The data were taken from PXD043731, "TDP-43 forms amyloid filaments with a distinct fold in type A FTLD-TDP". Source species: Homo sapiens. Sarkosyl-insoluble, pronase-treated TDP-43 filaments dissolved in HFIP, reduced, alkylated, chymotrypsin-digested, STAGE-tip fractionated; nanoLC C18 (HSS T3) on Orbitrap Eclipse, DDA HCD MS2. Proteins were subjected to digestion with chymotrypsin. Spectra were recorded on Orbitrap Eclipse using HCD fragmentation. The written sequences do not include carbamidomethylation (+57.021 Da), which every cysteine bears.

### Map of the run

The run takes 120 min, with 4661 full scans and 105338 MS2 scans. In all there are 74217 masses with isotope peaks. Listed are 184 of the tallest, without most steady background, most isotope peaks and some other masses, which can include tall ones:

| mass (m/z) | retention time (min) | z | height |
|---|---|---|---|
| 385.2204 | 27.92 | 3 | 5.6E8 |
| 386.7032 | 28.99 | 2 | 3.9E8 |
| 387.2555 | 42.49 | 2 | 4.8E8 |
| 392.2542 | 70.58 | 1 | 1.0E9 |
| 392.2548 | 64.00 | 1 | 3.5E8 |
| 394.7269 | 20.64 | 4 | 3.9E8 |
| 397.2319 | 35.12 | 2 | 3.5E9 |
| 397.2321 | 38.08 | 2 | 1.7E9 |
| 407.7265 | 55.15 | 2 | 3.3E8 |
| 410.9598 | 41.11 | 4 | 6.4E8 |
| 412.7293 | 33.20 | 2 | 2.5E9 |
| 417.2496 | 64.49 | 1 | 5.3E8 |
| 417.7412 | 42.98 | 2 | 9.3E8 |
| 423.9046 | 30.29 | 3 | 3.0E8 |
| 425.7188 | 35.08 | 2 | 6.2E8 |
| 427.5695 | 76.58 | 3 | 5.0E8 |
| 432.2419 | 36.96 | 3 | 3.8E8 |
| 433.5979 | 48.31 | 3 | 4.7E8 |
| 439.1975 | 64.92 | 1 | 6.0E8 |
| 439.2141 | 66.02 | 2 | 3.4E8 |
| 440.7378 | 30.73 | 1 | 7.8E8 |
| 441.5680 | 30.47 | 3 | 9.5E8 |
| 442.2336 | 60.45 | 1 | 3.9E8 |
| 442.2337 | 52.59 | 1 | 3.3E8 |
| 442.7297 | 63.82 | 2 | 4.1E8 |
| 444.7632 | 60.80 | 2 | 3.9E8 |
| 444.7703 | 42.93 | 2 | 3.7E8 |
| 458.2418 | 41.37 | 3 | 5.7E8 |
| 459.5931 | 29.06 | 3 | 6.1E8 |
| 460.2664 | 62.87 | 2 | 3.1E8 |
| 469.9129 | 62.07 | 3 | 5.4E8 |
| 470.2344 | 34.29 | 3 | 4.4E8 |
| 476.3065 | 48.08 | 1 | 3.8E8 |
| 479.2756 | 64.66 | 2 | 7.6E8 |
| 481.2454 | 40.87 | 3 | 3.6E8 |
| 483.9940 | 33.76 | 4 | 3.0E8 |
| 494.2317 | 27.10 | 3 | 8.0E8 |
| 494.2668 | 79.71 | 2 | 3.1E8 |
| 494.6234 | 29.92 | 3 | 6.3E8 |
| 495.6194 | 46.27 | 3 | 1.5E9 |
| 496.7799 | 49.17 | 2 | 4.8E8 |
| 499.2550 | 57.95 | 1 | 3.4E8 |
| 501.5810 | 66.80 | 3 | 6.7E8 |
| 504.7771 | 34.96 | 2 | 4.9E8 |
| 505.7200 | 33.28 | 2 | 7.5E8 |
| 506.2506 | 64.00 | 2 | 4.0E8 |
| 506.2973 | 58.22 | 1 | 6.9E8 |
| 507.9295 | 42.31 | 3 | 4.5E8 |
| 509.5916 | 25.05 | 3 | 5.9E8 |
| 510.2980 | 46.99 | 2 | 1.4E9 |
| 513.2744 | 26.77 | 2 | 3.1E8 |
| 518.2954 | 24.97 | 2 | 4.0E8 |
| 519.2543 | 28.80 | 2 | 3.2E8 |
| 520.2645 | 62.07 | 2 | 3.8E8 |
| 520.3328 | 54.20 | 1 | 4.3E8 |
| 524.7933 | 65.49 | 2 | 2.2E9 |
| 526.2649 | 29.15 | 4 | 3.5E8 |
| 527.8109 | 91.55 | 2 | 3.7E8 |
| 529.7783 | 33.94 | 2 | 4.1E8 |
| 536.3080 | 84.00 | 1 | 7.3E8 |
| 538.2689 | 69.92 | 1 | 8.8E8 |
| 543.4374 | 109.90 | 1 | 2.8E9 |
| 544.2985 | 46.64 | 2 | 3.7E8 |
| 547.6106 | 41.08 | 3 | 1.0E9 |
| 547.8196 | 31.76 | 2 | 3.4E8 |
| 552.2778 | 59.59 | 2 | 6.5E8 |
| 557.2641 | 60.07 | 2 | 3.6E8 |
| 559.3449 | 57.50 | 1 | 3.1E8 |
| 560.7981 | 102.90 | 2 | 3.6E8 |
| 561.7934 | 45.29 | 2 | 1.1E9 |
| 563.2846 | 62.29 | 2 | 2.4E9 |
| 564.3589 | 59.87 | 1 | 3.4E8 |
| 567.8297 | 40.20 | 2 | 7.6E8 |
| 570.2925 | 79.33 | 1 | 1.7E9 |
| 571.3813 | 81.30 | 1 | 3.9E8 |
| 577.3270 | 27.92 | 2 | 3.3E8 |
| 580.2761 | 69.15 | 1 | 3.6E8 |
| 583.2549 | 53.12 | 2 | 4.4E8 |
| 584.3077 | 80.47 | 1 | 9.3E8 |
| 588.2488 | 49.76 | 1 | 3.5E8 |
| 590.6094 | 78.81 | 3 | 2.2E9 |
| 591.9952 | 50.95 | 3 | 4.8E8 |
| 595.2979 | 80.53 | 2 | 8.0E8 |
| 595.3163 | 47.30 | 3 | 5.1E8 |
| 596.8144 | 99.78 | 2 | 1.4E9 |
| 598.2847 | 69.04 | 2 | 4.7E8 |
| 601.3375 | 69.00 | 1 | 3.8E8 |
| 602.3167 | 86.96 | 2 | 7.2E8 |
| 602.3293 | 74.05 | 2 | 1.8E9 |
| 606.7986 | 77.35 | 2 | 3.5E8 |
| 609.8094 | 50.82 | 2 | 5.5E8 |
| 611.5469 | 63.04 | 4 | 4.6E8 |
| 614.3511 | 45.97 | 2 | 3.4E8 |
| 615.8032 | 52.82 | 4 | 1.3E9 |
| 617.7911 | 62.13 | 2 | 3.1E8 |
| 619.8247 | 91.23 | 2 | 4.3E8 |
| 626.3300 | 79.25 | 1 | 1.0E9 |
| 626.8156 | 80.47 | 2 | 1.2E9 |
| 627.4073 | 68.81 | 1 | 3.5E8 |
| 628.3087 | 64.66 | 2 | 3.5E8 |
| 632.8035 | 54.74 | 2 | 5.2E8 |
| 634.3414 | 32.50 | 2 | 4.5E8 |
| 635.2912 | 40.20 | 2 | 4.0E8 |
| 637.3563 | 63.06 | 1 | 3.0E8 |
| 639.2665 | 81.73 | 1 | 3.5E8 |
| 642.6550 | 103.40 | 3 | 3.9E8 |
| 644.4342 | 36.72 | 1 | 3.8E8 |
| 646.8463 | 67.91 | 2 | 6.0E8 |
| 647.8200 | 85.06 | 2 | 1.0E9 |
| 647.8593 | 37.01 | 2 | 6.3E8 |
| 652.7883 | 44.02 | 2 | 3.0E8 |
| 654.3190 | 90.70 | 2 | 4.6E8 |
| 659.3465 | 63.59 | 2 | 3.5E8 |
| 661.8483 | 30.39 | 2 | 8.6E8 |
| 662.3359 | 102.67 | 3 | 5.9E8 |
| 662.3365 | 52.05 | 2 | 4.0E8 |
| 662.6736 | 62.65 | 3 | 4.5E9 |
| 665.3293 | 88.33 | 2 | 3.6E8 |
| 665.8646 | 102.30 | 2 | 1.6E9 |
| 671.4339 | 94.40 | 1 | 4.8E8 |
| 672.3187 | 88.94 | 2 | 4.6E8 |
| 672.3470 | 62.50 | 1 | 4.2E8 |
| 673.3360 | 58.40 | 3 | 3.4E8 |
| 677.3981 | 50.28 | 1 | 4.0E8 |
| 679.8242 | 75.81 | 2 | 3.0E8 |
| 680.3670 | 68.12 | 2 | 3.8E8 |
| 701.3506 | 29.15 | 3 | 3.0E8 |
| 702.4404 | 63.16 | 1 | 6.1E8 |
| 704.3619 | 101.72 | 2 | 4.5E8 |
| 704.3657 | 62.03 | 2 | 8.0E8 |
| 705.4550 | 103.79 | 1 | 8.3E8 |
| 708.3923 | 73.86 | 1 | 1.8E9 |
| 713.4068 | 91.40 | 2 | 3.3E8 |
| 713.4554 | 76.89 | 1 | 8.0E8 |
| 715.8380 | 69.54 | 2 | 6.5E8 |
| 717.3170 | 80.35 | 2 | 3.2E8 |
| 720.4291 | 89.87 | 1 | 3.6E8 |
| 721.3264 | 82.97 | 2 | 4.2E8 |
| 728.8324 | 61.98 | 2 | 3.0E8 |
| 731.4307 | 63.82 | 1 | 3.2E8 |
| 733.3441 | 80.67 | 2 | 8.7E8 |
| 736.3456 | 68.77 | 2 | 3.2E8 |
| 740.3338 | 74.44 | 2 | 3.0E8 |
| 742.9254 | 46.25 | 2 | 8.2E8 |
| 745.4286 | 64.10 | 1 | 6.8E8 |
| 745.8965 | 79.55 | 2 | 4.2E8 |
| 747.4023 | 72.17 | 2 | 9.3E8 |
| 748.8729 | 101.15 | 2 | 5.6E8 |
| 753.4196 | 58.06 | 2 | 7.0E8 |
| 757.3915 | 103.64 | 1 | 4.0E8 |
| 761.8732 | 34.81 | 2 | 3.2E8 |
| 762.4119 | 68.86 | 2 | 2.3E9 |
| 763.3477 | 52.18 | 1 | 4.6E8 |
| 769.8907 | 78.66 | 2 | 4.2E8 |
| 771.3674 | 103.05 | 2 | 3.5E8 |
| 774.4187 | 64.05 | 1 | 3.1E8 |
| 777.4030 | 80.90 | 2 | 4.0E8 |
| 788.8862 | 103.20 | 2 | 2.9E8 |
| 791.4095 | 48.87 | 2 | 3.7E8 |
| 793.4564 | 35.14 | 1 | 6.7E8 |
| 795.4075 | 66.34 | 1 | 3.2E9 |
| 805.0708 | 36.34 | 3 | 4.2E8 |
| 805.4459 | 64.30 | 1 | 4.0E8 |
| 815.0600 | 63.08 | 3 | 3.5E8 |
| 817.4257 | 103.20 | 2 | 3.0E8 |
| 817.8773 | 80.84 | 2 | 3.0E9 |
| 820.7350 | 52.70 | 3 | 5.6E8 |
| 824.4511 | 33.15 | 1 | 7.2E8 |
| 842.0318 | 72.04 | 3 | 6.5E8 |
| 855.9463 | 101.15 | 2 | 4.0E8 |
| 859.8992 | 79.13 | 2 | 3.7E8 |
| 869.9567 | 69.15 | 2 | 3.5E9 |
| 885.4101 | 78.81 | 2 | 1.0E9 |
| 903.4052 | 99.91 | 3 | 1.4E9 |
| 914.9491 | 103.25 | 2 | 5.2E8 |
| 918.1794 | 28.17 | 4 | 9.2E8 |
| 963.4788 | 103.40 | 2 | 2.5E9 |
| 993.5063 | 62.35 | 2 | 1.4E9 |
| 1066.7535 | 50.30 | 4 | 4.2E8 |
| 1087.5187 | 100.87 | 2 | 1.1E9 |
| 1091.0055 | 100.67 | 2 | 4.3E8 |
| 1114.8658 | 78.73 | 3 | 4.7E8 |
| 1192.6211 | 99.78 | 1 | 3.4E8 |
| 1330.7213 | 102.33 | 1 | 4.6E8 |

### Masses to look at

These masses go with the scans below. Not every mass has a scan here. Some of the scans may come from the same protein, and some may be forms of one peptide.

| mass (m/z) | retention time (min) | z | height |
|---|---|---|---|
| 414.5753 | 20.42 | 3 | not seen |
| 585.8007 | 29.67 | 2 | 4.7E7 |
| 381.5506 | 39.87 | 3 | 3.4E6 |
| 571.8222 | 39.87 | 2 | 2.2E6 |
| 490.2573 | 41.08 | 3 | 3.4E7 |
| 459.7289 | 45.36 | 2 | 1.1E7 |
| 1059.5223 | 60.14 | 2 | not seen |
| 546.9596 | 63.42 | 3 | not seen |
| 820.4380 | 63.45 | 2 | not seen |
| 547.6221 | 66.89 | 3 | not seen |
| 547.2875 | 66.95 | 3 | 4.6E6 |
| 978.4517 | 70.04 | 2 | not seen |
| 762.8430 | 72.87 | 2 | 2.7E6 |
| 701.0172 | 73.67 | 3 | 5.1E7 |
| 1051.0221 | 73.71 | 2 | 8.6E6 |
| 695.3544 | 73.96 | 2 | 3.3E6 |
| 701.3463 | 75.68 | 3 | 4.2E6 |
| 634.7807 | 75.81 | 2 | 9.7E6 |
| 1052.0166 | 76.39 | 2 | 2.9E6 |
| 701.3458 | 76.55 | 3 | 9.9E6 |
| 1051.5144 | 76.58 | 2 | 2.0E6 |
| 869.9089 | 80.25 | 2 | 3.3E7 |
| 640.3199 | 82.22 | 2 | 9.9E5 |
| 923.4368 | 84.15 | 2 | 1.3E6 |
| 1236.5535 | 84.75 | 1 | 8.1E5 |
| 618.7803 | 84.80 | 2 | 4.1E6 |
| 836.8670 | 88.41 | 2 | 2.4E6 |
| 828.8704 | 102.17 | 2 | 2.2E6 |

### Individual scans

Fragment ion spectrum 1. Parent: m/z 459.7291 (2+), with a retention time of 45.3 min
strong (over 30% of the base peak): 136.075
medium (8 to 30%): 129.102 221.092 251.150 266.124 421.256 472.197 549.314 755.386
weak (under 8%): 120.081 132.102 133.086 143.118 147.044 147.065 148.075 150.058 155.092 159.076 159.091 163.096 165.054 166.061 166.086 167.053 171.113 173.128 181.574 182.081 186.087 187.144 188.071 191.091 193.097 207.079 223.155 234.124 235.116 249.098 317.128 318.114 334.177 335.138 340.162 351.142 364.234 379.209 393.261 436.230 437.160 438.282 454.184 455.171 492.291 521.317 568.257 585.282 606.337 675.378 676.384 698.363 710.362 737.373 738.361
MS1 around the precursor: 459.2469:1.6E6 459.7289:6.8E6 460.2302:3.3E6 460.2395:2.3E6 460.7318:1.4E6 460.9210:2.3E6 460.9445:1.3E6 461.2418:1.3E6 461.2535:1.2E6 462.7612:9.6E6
Putative peptide: YGLIHQGM
ID confidence: 0.99
Labelled peaks: 136.08 imm(Y), 143.12 int GL-CO, 150.06 y1, 171.11 int GL, 186.09 int QG, 193.10 a2, 207.08 y2, 221.09 b2, 223.16 int IH-CO, 251.15 int IH, 266.12 int HQ, 317.13 y3-H2O, 318.11 y3-NH3, 334.18 b3, 335.14 y3, 364.23 int LIH, 379.21 int IHQ, 421.26 int GLIH, 436.23 int IHQG, 454.18 y4-H2O, 455.17 y4-NH3, 472.20 y4, 492.29 int LIHQ, 568.26 y5-NH3, 585.28 y5, 698.36 y6, 738.36 y7-NH3, 755.39 y7

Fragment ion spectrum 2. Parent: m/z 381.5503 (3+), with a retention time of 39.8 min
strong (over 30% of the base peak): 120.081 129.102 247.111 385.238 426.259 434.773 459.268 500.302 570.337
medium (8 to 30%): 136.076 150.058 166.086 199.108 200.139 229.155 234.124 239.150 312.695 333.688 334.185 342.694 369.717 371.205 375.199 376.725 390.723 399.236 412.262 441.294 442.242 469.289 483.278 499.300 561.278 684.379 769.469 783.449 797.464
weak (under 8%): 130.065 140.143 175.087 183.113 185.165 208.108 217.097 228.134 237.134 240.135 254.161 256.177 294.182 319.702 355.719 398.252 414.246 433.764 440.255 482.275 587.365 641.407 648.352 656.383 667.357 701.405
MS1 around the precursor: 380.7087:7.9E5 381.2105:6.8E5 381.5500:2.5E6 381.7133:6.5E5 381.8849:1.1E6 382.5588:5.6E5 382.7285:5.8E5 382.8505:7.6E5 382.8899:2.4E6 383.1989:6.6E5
Putative peptide: VRDAKNLVPM
ID confidence: 0.99
Labelled peaks: 120.08 b2-NH3(2+), 150.06 y1, 200.14 int AK, 228.13 int NL, 239.15 b2-NH3, 247.11 y2, 256.18 b2, 333.69 b6-H2O(2+), 342.69 b6(2+), 371.21 b3, 390.72 b7-NH3(2+), 399.24 b7(2+), 414.25 a4, 440.26 b8-NH3(2+), 442.24 b4, 459.27 y4, 570.34 b5, 656.38 a6, 667.36 b6-NH3, 684.38 b6, 701.41 y6, 769.47 a7, 797.46 b7

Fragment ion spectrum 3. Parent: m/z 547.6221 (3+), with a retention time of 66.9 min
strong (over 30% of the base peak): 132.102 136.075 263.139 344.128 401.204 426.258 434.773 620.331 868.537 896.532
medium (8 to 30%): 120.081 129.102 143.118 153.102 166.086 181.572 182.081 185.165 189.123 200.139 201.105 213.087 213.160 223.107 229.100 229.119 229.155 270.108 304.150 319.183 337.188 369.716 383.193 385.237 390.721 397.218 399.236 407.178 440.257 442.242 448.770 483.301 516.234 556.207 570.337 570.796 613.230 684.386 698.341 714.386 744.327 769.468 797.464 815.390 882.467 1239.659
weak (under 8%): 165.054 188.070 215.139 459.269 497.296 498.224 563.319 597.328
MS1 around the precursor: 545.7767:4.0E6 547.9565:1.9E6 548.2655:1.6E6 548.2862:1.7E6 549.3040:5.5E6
Putative peptide: VRDAKNLVPMDPN[Deamidated]GL at M+1
ID confidence: 0.90
Labelled peaks: 120.08 b2-NH3(2+), 132.10 y1, 189.12 y2, 270.11 int PN[Deamidated]G, 304.15 y3, 344.13 int PMD, 383.19 y4-H2O, 390.72 b7-NH3(2+), 399.24 b7(2+), 401.20 y4, 440.26 b8-NH3(2+), 442.24 b4, 448.77 b8(2+), 497.30 b9(2+), 498.22 y5-H2O, 516.23 y5, 556.21 int PMDPN[Deamidated], 570.34 b5, 613.23 int PMDPN[Deamidated]G, 620.33 b11(2+), 684.39 b6, 744.33 y7, 769.47 a7, 797.46 b7, 868.54 a8, 896.53 b8, 1239.66 b11

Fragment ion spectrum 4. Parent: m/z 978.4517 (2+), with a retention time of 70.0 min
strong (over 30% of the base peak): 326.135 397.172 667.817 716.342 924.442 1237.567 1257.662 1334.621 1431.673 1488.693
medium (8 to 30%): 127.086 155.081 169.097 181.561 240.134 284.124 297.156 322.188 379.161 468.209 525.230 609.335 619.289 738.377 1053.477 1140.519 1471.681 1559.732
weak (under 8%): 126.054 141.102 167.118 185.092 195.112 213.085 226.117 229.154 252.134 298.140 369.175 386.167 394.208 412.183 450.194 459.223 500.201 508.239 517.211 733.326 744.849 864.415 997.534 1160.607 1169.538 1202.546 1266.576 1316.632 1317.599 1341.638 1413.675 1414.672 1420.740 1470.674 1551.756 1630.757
Putative peptide: [Acetyl]-ADPAAGPPPSEGEESTVRF
ID confidence: 0.99
Labelled peaks: 127.09 int GP-CO, 141.10 int PA-CO, 155.08 int GP, 167.12 int PP-CO, 169.10 int PA, 185.09 int PS, 195.11 int PP, 213.09 int DP, 226.12 int AGP, 240.13 int PAA, 252.13 int GPP, 284.12 int DPA, 297.16 int PAAG, 298.14 a3, 322.19 y2, 326.14 b3, 369.18 a4, 379.16 b4-H2O, 394.21 int PAAGP, 397.17 b4, 450.19 b5-H2O, 468.21 b5, 500.20 int PSEGE, 508.24 int PPPSE, 525.23 b6, 609.34 y5, 619.29 y11(2+), 667.82 y12(2+), 716.34 y13(2+), 738.38 y6, 744.85 y14(2+), 864.42 y17(2+), 924.44 y8, 1053.48 y9, 1140.52 y10, 1237.57 y11, 1317.60 y12-NH3, 1334.62 y12, 1413.68 y13-H2O, 1414.67 y13-H2O+i, 1431.67 y13, 1470.67 y14-H2O, 1471.68 y14-NH3, 1488.69 y14, 1559.73 y15, 1630.76 y16

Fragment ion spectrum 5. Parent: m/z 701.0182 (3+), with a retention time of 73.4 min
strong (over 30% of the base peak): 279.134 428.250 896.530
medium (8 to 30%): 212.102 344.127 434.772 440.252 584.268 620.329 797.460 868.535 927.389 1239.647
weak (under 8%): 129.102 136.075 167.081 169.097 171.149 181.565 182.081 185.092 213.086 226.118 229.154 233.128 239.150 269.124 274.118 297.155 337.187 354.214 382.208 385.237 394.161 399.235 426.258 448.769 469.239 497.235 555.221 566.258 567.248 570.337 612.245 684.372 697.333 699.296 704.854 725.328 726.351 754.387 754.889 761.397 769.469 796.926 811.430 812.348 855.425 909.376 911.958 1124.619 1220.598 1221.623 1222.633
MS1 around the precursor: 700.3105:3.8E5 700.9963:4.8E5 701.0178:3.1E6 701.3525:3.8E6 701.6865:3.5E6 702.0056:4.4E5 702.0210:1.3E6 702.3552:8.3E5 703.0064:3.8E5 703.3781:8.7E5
Against scan 2, the neutral mass is about 958.40 Da heavier. Recurring here: that scan's b5, b6, b7 and b7(2+).
Putative peptide: VRDAKNLVPMDPNGLSDPY
ID confidence: 0.99
Labelled peaks: 136.08 imm(Y), 182.08 y1, 185.09 int DP-CO, 212.10 int PN, 213.09 int DP, 239.15 b2-NH3, 269.12 int PNG, 279.13 y2, 344.13 int PMD, 382.21 int PNGL, 394.16 y3, 399.24 b7(2+), 440.25 b8-NH3(2+), 448.77 b8(2+), 469.24 int PNGLS, 555.22 int PMDPN, 570.34 b5, 584.27 int PNGLSD, 612.25 int PMDPNG, 620.33 b11(2+), 684.37 b6, 754.39 b14(2+), 754.89 b14(2+)+i, 769.47 a7, 797.46 b7, 868.54 a8, 896.53 b8, 911.96 b17(2+), 1124.62 b10, 1222.63 b11-NH3, 1239.65 b11

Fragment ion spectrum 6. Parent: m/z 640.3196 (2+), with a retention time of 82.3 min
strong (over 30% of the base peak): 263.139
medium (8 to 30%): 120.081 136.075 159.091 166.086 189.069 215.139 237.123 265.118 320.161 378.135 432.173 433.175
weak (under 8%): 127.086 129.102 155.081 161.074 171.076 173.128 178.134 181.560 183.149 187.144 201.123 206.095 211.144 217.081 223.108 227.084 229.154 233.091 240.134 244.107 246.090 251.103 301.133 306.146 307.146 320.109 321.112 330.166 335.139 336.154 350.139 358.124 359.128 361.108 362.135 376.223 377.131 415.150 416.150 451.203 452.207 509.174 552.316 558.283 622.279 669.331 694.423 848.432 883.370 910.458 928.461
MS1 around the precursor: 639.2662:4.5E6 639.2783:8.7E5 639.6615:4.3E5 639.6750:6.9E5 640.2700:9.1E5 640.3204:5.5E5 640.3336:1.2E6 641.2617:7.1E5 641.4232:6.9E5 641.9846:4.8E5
Putative peptide: ELQKASVDGWF
ID confidence: 0.30
Labelled peaks: 120.08 imm(F), 159.09 imm(W), 166.09 y1, 215.14 a2, 552.32 b5-H2O, 910.46 b9-H2O, 928.46 b9

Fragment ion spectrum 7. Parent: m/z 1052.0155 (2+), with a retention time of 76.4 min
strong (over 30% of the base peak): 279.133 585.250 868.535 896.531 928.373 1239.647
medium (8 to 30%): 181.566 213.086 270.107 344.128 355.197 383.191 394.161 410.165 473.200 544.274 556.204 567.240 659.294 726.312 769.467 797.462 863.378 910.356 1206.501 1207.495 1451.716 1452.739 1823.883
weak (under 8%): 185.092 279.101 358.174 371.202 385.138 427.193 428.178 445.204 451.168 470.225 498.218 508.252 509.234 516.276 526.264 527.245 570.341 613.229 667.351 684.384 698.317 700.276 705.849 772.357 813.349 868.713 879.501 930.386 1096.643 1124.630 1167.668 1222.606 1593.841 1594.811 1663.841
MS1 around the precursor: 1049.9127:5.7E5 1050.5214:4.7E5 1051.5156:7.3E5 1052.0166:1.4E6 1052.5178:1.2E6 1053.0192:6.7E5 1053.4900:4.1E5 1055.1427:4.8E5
Putative peptide: VRDAKNLVPMDPN[Deamidated]GLSDPY at M+1
ID confidence: 0.90
Labelled peaks: 185.09 int DP-CO, 213.09 int DP, 270.11 int PN[Deamidated]G, 279.13 y2, 344.13 int PMD, 371.20 b3, 383.19 int PN[Deamidated]GL, 385.14 int DPN[Deamidated]G, 394.16 y3, 470.23 int PN[Deamidated]GLS, 556.20 int PMDPN[Deamidated], 570.34 b5, 585.25 int PN[Deamidated]GLSD, 613.23 int PMDPN[Deamidated]G, 667.35 b6-NH3, 684.38 b6, 769.47 a7, 797.46 b7, 863.38 y8, 868.54 a8, 879.50 b8-NH3, 896.53 b8, 1124.63 b10, 1206.50 y11, 1207.50 y11+i, 1222.61 b11-NH3, 1239.65 b11, 1451.72 b13, 1823.88 b17

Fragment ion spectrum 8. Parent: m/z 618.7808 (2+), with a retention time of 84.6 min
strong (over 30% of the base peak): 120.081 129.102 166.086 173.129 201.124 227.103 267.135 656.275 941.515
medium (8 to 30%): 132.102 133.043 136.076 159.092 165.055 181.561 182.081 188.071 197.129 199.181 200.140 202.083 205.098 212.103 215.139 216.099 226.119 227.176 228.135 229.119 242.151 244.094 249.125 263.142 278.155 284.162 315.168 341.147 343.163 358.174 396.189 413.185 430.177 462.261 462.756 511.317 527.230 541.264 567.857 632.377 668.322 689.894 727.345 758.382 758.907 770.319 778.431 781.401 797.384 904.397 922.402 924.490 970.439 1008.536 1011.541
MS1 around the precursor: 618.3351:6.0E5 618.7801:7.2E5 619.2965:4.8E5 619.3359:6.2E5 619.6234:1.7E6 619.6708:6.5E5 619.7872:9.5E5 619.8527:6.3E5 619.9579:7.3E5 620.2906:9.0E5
Putative peptide: SLNPEWNETF
ID confidence: 0.99
Labelled peaks: 120.08 imm(F), 159.09 imm(W), 166.09 y1, 173.13 a2, 201.12 b2, 249.13 y2-H2O, 267.14 y2, 315.17 b3, 341.15 int NPE, 413.19 int PEW, 430.18 int EWN, 527.23 int NPEW, 541.26 b5, 656.28 int PEWNE, 727.35 b6, 904.40 y7-H2O, 922.40 y7, 970.44 b8

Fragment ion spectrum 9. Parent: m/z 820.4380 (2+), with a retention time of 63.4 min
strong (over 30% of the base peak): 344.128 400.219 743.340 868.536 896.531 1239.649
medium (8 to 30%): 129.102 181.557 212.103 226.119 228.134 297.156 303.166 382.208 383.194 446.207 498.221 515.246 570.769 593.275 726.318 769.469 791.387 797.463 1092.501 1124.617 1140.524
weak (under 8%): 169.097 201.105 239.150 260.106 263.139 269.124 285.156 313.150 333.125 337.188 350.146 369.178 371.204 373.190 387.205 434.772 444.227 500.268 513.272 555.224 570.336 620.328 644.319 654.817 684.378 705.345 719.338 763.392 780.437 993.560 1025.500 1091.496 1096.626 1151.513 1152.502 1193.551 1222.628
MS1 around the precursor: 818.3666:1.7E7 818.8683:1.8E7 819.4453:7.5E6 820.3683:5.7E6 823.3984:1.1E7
Putative peptide: VRDAKNLVPMDPNGL at M+1
ID confidence: 0.99
Labelled peaks: 212.10 int PN, 228.13 int NL, 239.15 b2-NH3, 269.12 int PNG, 285.16 y3-H2O, 303.17 y3, 344.13 int PMD, 371.20 b3, 382.21 y4-H2O, 383.19 y4-NH3, 400.22 y4, 498.22 y5-NH3, 515.25 y5, 555.22 int PMDPN, 570.34 b5, 620.33 b11(2+), 684.38 b6, 726.32 y7-NH3, 743.34 y7, 769.47 a7, 780.44 b7-NH3, 797.46 b7, 868.54 a8, 896.53 b8, 1096.63 a10, 1124.62 b10, 1222.63 b11-NH3, 1239.65 b11

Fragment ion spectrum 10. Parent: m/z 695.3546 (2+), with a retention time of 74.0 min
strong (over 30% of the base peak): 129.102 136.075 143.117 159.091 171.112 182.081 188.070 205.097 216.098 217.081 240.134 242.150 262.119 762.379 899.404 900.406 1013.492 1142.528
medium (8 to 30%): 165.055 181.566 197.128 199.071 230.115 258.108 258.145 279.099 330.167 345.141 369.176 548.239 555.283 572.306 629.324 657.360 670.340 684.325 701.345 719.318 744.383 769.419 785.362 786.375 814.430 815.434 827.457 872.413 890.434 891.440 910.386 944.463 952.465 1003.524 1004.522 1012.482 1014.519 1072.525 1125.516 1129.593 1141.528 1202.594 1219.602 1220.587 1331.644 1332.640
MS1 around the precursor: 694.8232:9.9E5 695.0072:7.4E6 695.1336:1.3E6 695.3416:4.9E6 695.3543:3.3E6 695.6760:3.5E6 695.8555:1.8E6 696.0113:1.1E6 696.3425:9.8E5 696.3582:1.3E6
Putative peptide: GISELQKASVDGW
ID confidence: 0.99
Labelled peaks: 143.12 a2, 159.09 imm(W), 171.11 b2, 205.10 y1, 240.13 b3-H2O, 258.15 b3, 262.12 y2, 330.17 int ISE, 369.18 b4-H2O, 762.38 y7, 827.46 b8, 890.43 y8, 1003.52 y9, 1219.60 y11

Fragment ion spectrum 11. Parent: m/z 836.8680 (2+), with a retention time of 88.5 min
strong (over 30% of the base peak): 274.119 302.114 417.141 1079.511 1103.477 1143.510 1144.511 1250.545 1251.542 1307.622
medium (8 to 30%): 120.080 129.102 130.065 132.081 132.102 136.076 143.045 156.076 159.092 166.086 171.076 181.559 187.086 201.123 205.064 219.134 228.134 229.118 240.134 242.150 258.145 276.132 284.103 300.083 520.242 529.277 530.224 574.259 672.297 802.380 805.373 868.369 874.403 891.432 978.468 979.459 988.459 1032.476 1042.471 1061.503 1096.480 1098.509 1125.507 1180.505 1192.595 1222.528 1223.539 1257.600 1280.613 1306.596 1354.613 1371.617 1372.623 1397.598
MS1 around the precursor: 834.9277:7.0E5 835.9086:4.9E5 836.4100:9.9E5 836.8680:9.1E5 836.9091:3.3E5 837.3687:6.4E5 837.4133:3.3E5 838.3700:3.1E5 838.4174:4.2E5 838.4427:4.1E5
Putative peptide: DWDLTSRNDFM[Oxidation]GSL
ID confidence: 0.99
Labelled peaks: 120.08 imm(F), 132.10 y1, 159.09 imm(W), 201.12 y2-H2O, 205.06 int M[Oxidation]G, 219.13 y2, 229.12 int DL, 258.15 y3-H2O, 274.12 a2, 284.10 b2-H2O, 302.11 b2, 417.14 b3, 530.22 b4, 874.40 b7, 891.43 y8-CH4SO, 978.47 y9-CH4SO, 988.46 b8, 1042.47 y9, 1079.51 y10-CH4SO, 1103.48 b9, 1125.51 y10-H2O, 1143.51 y10, 1144.51 y10+i, 1192.60 y11-CH4SO, 1250.55 b10, 1251.54 b10+i, 1307.62 y12-CH4SO, 1354.61 y12-NH3, 1371.62 y12, 1372.62 y12+i, 1397.60 b11

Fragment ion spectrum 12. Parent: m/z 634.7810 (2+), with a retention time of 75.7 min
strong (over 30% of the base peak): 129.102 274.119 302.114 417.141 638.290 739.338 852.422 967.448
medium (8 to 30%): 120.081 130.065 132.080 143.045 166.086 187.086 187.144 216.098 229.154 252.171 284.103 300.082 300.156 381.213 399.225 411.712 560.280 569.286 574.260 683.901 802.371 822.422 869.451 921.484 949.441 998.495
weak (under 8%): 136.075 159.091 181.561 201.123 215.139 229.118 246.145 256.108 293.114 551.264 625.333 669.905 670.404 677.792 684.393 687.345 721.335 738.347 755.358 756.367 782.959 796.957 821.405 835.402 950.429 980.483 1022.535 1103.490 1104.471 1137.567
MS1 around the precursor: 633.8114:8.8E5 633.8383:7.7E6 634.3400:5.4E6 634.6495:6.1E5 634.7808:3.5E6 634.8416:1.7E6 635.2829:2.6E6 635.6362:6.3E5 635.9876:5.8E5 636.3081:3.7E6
Compared with scan 11, this peptide measures about 404.17 Da lighter. The peaks in common include scan 11's b2 and b3. Shifted by that mass: that scan's y9 to 638.29 (y5 here), y10 to 739.34 (y6 here), y12 to 967.45 (y8 here).
Putative peptide: DWDLTSRNDF
ID confidence: 0.99
Labelled peaks: 120.08 imm(F), 159.09 imm(W), 166.09 y1, 187.14 int LT-CO, 201.12 int DL-CO, 215.14 int LT, 229.12 int DL, 274.12 a2, 284.10 b2-H2O, 302.11 b2, 417.14 b3, 551.26 y4, 638.29 y5, 739.34 y6, 835.40 y7-NH3, 852.42 y7, 949.44 y8-H2O, 950.43 y8-NH3, 967.45 y8

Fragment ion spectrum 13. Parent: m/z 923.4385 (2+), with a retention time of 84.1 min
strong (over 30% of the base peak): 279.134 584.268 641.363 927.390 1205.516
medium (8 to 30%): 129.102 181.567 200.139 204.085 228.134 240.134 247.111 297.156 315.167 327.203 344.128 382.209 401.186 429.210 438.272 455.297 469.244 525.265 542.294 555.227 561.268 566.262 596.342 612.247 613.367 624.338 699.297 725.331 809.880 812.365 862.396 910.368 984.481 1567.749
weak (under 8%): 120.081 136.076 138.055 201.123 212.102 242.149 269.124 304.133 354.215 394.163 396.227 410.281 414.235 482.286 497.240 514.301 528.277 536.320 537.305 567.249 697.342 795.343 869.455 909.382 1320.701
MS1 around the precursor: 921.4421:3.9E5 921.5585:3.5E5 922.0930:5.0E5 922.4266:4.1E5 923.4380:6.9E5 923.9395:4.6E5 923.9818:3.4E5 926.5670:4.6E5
Against scan 5, the neutral mass is about 255.17 Da lighter. The peaks in common include that scan's y2 and y3. Shifted by that mass: scan 5's b5 to 315.17 (b3 here), b6 to 429.21 (b4 here), b7 to 542.29 (b5 here), b8 to 641.36 (b6 here), b10 to 869.46 (b8 here).
Putative peptide: DAKNLVPMDPNGLSDPY
ID confidence: 0.99
Labelled peaks: 136.08 imm(Y), 269.12 int PNG, 279.13 y2, 297.16 b3-H2O, 315.17 b3, 327.20 int NLV, 344.13 int PMD, 382.21 int PNGL, 394.16 y3, 429.21 b4, 455.30 int KNLV, 469.24 int PNGLS, 514.30 a5, 525.27 b5-NH3, 542.29 b5, 555.23 int PMDPN, 584.27 int PNGLSD, 612.25 int PMDPNG, 613.37 a6, 624.34 b6-NH3, 641.36 b6, 862.40 y8, 869.46 b8, 984.48 b9, 1205.52 y11, 1567.75 b15

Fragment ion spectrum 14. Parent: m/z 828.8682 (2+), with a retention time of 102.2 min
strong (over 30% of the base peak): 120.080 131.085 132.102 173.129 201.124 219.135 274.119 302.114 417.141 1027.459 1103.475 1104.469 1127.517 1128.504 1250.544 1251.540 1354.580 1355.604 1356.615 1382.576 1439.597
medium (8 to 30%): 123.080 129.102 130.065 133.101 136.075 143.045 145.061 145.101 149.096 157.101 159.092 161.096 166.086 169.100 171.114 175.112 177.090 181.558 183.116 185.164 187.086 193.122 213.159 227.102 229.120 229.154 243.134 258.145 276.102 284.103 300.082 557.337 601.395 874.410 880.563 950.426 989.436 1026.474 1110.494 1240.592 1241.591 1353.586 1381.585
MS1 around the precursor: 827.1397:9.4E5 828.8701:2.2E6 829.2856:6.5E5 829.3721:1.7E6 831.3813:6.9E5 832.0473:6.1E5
Against scan 11, the neutral mass is about 16.00 Da lighter. Shared peaks include that scan's b2, b3, b7, b9, b10, y1 and y2. Moved by the same mass: that scan's b11 to 1381.59, y9 to 1026.47, y10 to 1127.52.
Putative peptide: DWDLTSRNDFMGSL
ID confidence: 0.99
Labelled peaks: 120.08 imm(F), 132.10 y1, 145.06 int GS, 159.09 imm(W), 201.12 y2-H2O, 219.14 y2, 229.12 int DL, 258.15 y3-H2O, 274.12 a2, 276.10 int MGS, 284.10 b2-H2O, 302.11 b2, 417.14 b3, 874.41 b7, 1026.47 y9, 1103.48 b9, 1110.49 y10-NH3, 1127.52 y10, 1240.59 y11, 1250.54 b10, 1353.59 a11, 1381.59 b11

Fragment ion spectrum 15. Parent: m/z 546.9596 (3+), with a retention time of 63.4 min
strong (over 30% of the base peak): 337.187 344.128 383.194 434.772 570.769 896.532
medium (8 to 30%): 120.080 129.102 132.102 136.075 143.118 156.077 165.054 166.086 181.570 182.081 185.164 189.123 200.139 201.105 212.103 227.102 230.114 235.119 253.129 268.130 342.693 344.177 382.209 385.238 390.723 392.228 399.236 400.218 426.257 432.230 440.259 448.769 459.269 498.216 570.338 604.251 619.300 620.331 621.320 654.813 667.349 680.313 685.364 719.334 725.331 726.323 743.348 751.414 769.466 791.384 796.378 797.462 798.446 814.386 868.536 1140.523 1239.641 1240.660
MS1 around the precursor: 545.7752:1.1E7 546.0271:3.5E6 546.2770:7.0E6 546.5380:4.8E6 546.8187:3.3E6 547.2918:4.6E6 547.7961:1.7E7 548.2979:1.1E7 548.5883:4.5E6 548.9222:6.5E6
Relative to scan 5, the neutral mass is about 462.18 Da lighter. Recurring here: that scan's b5, b7, b7(2+), b8, b8(2+), b11 and b11(2+).
Putative peptide: VRDAKNLVPMDPNGL
ID confidence: 0.99
Labelled peaks: 120.08 b2-NH3(2+), 132.10 y1, 189.12 y2, 342.69 b6(2+), 344.13 int PMD, 382.21 y4-H2O, 383.19 y4-NH3, 390.72 b7-NH3(2+), 399.24 b7(2+), 400.22 y4, 440.26 b8-NH3(2+), 448.77 b8(2+), 498.22 y5-NH3, 570.34 b5, 620.33 b11(2+), 667.35 b6-NH3, 725.33 y7-H2O, 726.32 y7-NH3, 743.35 y7, 769.47 a7, 797.46 b7, 868.54 a8, 896.53 b8, 1239.64 b11

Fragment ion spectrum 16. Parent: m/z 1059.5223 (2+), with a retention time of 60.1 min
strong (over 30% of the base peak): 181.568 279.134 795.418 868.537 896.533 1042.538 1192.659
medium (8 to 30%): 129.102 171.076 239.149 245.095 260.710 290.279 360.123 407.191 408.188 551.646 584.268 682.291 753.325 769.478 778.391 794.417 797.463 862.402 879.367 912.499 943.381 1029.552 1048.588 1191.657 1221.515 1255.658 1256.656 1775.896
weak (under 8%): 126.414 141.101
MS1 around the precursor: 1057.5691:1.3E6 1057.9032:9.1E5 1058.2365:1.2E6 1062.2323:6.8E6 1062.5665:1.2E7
Putative peptide: VRDAKNLVPM[Oxidation]DPNGLSDPY at M+1
ID confidence: 0.50
Also possible: VRDAKNLVP[Oxidation]MDPNGLSDPY at M+1 - 0.05
Labelled peaks for the leading candidate: 239.15 b2-NH3, 279.13 y2, 360.12 int PM[Oxidation]D, 584.27 int PNGLSD, 797.46 b7, 862.40 y8, 868.54 a8, 896.53 b8, 1191.66 b11-CH4SO, 1192.66 b11-CH4SO+i, 1221.52 y11, 1255.66 b11, 1256.66 b11+i

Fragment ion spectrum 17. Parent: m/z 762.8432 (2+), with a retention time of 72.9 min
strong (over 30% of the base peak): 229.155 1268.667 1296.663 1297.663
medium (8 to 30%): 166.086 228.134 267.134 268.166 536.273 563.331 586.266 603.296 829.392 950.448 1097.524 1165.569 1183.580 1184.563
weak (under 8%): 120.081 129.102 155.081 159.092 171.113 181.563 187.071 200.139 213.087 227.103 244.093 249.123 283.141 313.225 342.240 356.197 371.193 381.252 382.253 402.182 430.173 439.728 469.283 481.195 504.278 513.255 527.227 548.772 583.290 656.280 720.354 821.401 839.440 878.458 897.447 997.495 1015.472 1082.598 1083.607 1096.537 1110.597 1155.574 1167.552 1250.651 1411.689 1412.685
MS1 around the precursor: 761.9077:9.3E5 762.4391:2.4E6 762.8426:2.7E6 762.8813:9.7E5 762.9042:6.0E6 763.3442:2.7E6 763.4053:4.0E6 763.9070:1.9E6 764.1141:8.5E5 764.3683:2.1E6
Compared with scan 8, the neutral mass is about 288.12 Da heavier. Shared peaks include scan 8's y1 and y2. Moved by the same mass: that scan's b3 to 603.30 (b5 here), b5 to 829.39 (b7 here), b6 to 1015.47 (b8 here).
Putative peptide: KCSLNPEWNETF
ID confidence: 0.90
Labelled peaks: 120.08 imm(F), 159.09 imm(W), 166.09 y1, 249.12 y2-H2O, 267.13 y2, 586.27 b5-NH3, 603.30 b5, 829.39 b7, 1015.47 b8

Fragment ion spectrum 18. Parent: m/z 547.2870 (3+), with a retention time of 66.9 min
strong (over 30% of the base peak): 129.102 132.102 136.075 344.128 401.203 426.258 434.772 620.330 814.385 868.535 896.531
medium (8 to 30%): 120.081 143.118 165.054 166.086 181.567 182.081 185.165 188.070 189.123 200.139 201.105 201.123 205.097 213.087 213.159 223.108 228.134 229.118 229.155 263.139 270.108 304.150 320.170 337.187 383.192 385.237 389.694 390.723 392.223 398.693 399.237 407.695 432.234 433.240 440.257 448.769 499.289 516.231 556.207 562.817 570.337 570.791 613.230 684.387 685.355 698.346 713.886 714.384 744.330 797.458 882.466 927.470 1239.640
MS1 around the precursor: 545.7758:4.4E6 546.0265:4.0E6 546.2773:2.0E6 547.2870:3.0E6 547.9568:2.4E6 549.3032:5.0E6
Relative to scan 15, this peptide measures about 0.98 Da heavier. The peaks in common include scan 15's b7, b7(2+), b8, b8(2+), b11, b11(2+), y1 and y2. Moved by the same mass: scan 15's y4 to 401.20, y7 to 744.33.
Putative peptide: VRDAKNLVPMDPN[Deamidated]GL
ID confidence: 0.99
Labelled peaks: 120.08 b2-NH3(2+), 132.10 y1, 189.12 y2, 270.11 int PN[Deamidated]G, 304.15 y3, 344.13 int PMD, 383.19 y4-H2O, 390.72 b7-NH3(2+), 399.24 b7(2+), 401.20 y4, 440.26 b8-NH3(2+), 448.77 b8(2+), 516.23 y5, 556.21 int PMDPN[Deamidated], 562.82 b10(2+), 570.34 b5, 613.23 int PMDPN[Deamidated]G, 620.33 b11(2+), 684.39 b6, 744.33 y7, 797.46 b7, 868.54 a8, 896.53 b8, 1239.64 b11

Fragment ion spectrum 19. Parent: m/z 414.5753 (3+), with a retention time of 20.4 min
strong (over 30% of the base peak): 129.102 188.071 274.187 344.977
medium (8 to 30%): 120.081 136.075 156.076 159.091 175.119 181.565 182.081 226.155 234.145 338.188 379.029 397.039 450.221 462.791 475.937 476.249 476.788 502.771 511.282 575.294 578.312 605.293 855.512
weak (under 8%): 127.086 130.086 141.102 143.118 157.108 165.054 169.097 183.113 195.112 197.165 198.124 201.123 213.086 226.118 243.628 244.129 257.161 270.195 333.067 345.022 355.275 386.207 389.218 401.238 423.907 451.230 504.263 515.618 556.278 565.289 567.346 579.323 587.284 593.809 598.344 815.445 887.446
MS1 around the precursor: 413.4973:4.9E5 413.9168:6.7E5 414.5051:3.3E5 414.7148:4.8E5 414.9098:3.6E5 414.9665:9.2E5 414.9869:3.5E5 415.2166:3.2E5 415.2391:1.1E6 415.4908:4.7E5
Putative peptide: KLIPDPKSESK
ID confidence: 0.90
Labelled peaks: 129.10 y1-H2O, 130.09 y1-NH3, 234.15 y2, 338.19 y6(2+), 355.28 b3, 450.22 y4, 567.35 b5, 578.31 y5, 887.45 y8

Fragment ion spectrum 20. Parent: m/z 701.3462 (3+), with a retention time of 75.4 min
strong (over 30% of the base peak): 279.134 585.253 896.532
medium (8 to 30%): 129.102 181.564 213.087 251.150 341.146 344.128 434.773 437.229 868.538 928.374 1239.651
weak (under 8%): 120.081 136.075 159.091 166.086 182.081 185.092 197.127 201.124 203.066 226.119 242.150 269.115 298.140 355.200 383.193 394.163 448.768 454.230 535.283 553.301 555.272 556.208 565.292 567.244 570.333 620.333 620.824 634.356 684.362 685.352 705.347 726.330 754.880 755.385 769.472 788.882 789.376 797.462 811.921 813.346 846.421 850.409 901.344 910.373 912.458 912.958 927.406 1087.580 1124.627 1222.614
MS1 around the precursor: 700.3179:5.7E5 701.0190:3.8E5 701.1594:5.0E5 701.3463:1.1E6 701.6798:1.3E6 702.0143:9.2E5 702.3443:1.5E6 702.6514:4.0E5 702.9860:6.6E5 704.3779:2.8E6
Compared with scan 5, the neutral mass is about 0.98 Da heavier. Recurring here: scan 5's b8, b8(2+), b10, b11, b11(2+), y1, y2 and y3. Shifted by that mass, divided by the ion's charge: scan 5's b14(2+) to 754.88, b17(2+) to 912.46.
Putative peptide: VRDAKNLVPMDPN[Deamidated]GLSDPY
ID confidence: 0.95
Labelled peaks: 120.08 b2-NH3(2+), 136.08 imm(Y), 182.08 y1, 185.09 int DP-CO, 197.13 int VP, 201.12 int LS, 203.07 int SD, 213.09 int DP, 279.13 y2, 344.13 int PMD, 383.19 int PN[Deamidated]GL, 394.16 y3, 448.77 b8(2+), 553.30 b5-NH3, 556.21 int PMDPN[Deamidated], 570.33 b5, 585.25 int PN[Deamidated]GLSD, 620.33 b11(2+), 754.88 b14(2+), 755.39 b14(2+)+i, 769.47 a7, 797.46 b7, 846.42 b16-NH3(2+), 868.54 a8, 896.53 b8, 912.46 b17(2+), 912.96 b17(2+)+i, 1124.63 b10, 1222.61 b11-NH3, 1239.65 b11

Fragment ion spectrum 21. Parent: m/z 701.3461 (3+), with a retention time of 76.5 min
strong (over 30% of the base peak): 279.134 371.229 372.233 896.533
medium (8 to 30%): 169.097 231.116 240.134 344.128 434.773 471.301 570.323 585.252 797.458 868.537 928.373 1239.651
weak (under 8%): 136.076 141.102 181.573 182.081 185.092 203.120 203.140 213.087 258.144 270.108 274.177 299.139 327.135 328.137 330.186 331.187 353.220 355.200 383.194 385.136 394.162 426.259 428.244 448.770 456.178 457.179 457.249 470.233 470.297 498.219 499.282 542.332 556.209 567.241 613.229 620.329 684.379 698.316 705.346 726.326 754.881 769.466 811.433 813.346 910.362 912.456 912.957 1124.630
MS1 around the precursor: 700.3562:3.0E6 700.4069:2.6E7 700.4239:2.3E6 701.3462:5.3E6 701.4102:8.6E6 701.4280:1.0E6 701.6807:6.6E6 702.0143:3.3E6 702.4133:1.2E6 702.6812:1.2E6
Same precursor as scan 20. The peaks in common include scan 20's b10, b11, b11(2+), b14(2+), b17(2+), y1, y2 and y3.
Putative peptide: VRDAKNLVPMDPN[Deamidated]GLSDPY
ID confidence: 0.95
Labelled peaks: 136.08 imm(Y), 182.08 y1, 240.13 int GLS-H2O, 258.14 int GLS, 270.11 int PN[Deamidated]G, 279.13 y2, 344.13 int PMD, 383.19 int PN[Deamidated]GL, 385.14 int DPN[Deamidated]G, 394.16 y3, 448.77 b8(2+), 556.21 int PMDPN[Deamidated], 585.25 int PN[Deamidated]GLSD, 613.23 int PMDPN[Deamidated]G, 620.33 b11(2+), 684.38 b6, 754.88 b14(2+), 769.47 a7, 797.46 b7, 811.43 b15(2+), 868.54 a8, 896.53 b8, 912.46 b17(2+), 912.96 b17(2+)+i, 1124.63 b10, 1239.65 b11

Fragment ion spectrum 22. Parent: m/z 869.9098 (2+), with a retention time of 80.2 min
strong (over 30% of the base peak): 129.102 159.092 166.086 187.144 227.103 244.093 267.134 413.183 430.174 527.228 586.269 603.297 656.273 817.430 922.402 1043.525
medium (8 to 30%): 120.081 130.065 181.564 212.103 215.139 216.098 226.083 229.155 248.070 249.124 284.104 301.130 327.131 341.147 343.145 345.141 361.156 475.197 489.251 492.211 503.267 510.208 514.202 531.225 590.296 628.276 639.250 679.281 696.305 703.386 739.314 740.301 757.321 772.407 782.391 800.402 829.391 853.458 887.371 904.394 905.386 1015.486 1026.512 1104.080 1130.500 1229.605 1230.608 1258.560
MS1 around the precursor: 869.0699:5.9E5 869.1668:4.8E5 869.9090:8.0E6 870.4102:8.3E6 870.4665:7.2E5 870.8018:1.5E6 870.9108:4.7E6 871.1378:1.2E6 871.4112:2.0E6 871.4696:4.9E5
Against scan 17, the neutral mass is about 214.13 Da heavier. The peaks in common include scan 17's y1 and y2. Moved by the same mass: scan 17's b5 to 817.43 (b7 here), b7 to 1043.53 (b9 here), b8 to 1229.61 (b10 here).
Putative peptide: TIKCSLNPEWNETF
ID confidence: 0.99
Labelled peaks: 120.08 imm(F), 159.09 imm(W), 166.09 y1, 187.14 a2, 212.10 int NP, 215.14 b2, 216.10 int NE-CO, 226.08 int NE-H2O, 227.10 int PE, 244.09 int NE, 248.07 int CS, 249.12 y2-H2O, 267.13 y2, 301.13 int WN, 327.13 int NET-H2O, 341.15 int NPE, 343.15 int CSL-H2O, 345.14 int NET, 361.16 int CSL, 413.18 int PEW, 430.17 int EWN, 475.20 int CSLN, 489.25 int IKCS, 492.21 y4-H2O, 503.27 b4, 527.23 int NPEW, 531.23 int WNET, 590.30 b5, 656.27 int PEWNE, 679.28 y5-NH3, 696.31 y5, 703.39 b6, 757.32 int PEWNET, 800.40 b7-NH3, 817.43 b7, 904.39 y7-H2O, 905.39 y7-NH3, 922.40 y7, 1026.51 b9-NH3, 1043.53 b9, 1229.61 b10, 1230.61 b10+i

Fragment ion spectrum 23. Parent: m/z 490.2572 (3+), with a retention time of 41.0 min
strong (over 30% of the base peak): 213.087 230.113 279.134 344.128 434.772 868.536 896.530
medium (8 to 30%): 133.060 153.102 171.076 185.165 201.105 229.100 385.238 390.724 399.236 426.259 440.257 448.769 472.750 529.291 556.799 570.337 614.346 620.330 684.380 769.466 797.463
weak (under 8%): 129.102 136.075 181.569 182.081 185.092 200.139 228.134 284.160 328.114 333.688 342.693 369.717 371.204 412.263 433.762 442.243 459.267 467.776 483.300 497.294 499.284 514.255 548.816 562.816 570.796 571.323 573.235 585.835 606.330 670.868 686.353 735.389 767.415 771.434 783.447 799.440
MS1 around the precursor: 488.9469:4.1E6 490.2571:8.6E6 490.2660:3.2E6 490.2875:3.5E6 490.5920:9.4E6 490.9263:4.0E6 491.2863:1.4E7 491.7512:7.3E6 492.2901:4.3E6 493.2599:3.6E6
Against scan 15, the neutral mass is about 170.11 Da lighter. The peaks in common include scan 15's b5, b6(2+), b7, b7(2+), b8, b8(2+) and b11(2+). Shifted by that mass: scan 15's y4 to 230.11 (y2 here), y7 to 573.24 (y5 here).
Putative peptide: VRDAKNLVPMDPN
ID confidence: 0.99
Labelled peaks: 133.06 y1, 213.09 y2-NH3, 230.11 y2, 328.11 y3-NH3, 333.69 b6-H2O(2+), 342.69 b6(2+), 344.13 int PMD, 371.20 b3, 390.72 b7-NH3(2+), 399.24 b7(2+), 440.26 b8-NH3(2+), 442.24 b4, 448.77 b8(2+), 497.29 b9(2+), 562.82 b10(2+), 570.34 b5, 573.24 y5, 620.33 b11(2+), 684.38 b6, 769.47 a7, 797.46 b7, 868.54 a8, 896.53 b8

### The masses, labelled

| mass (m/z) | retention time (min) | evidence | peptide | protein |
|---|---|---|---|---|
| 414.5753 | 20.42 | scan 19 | KLIPDPKSESK | PRKCB |
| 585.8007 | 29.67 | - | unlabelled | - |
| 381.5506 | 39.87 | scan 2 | VRDAKNLVPM | PRKCB |
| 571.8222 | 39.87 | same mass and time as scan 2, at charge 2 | VRDAKNLVPM | PRKCB |
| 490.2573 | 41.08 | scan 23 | VRDAKNLVPMDPN | PRKCB |
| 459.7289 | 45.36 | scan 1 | YGLIHQGM | PRKCB (or a close relative) |
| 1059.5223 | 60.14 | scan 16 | VRDAKNLVPM[Oxidation]DPNGLSDPY at M+1 (uncertain) | PRKCB, if the peptide is right |
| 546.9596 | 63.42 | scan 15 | VRDAKNLVPMDPNGL | PRKCB |
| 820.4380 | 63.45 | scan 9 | VRDAKNLVPMDPNGL at M+1 | PRKCB |
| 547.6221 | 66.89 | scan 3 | VRDAKNLVPMDPN[Deamidated]GL at M+1 | PRKCB |
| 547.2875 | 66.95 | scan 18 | VRDAKNLVPMDPN[Deamidated]GL | PRKCB |
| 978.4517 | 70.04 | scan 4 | [Acetyl]-ADPAAGPPPSEGEESTVRF | PRKCB |
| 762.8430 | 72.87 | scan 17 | KCSLNPEWNETF | PRKCB |
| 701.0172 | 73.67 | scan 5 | VRDAKNLVPMDPNGLSDPY | PRKCB |
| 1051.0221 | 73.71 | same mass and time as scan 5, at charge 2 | VRDAKNLVPMDPNGLSDPY | PRKCB |
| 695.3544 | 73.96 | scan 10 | GISELQKASVDGW | PRKCB |
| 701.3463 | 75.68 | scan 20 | VRDAKNLVPMDPN[Deamidated]GLSDPY | PRKCB |
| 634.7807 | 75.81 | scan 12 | DWDLTSRNDF | PRKCB |
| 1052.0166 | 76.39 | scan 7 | VRDAKNLVPMDPN[Deamidated]GLSDPY at M+1 | PRKCB |
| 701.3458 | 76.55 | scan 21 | VRDAKNLVPMDPN[Deamidated]GLSDPY | PRKCB |
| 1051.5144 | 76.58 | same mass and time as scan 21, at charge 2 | VRDAKNLVPMDPN[Deamidated]GLSDPY | PRKCB |
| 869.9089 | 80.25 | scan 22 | TIKCSLNPEWNETF | PRKCB |
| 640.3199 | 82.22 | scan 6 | ELQKASVDGWF (only a guess) | PRKCB, if the peptide is right |
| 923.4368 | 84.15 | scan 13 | DAKNLVPMDPNGLSDPY | PRKCB |
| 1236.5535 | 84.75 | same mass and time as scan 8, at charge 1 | SLNPEWNETF | PRKCB |
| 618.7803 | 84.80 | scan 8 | SLNPEWNETF | PRKCB |
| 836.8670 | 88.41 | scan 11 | DWDLTSRNDFM[Oxidation]GSL | PRKCB |
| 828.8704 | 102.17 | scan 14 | DWDLTSRNDFMGSL | PRKCB |

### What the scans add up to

- Scans 1, 2, 3, 4, 5, 7, 8, 9, 10, 11, 12, 13, 14, 15, 17, 18, 19, 20, 21, 22 and 23: 14 peptides of Protein kinase C beta type (PRKCB, P05771). These scans cover residues 2-20, 123-130, 177-195, 199-209, 214-227, 246-259 and 262-274 of its 671 residues. 1 of the peptides could also come from a close relative. Scans 6 and 16 may belong here too.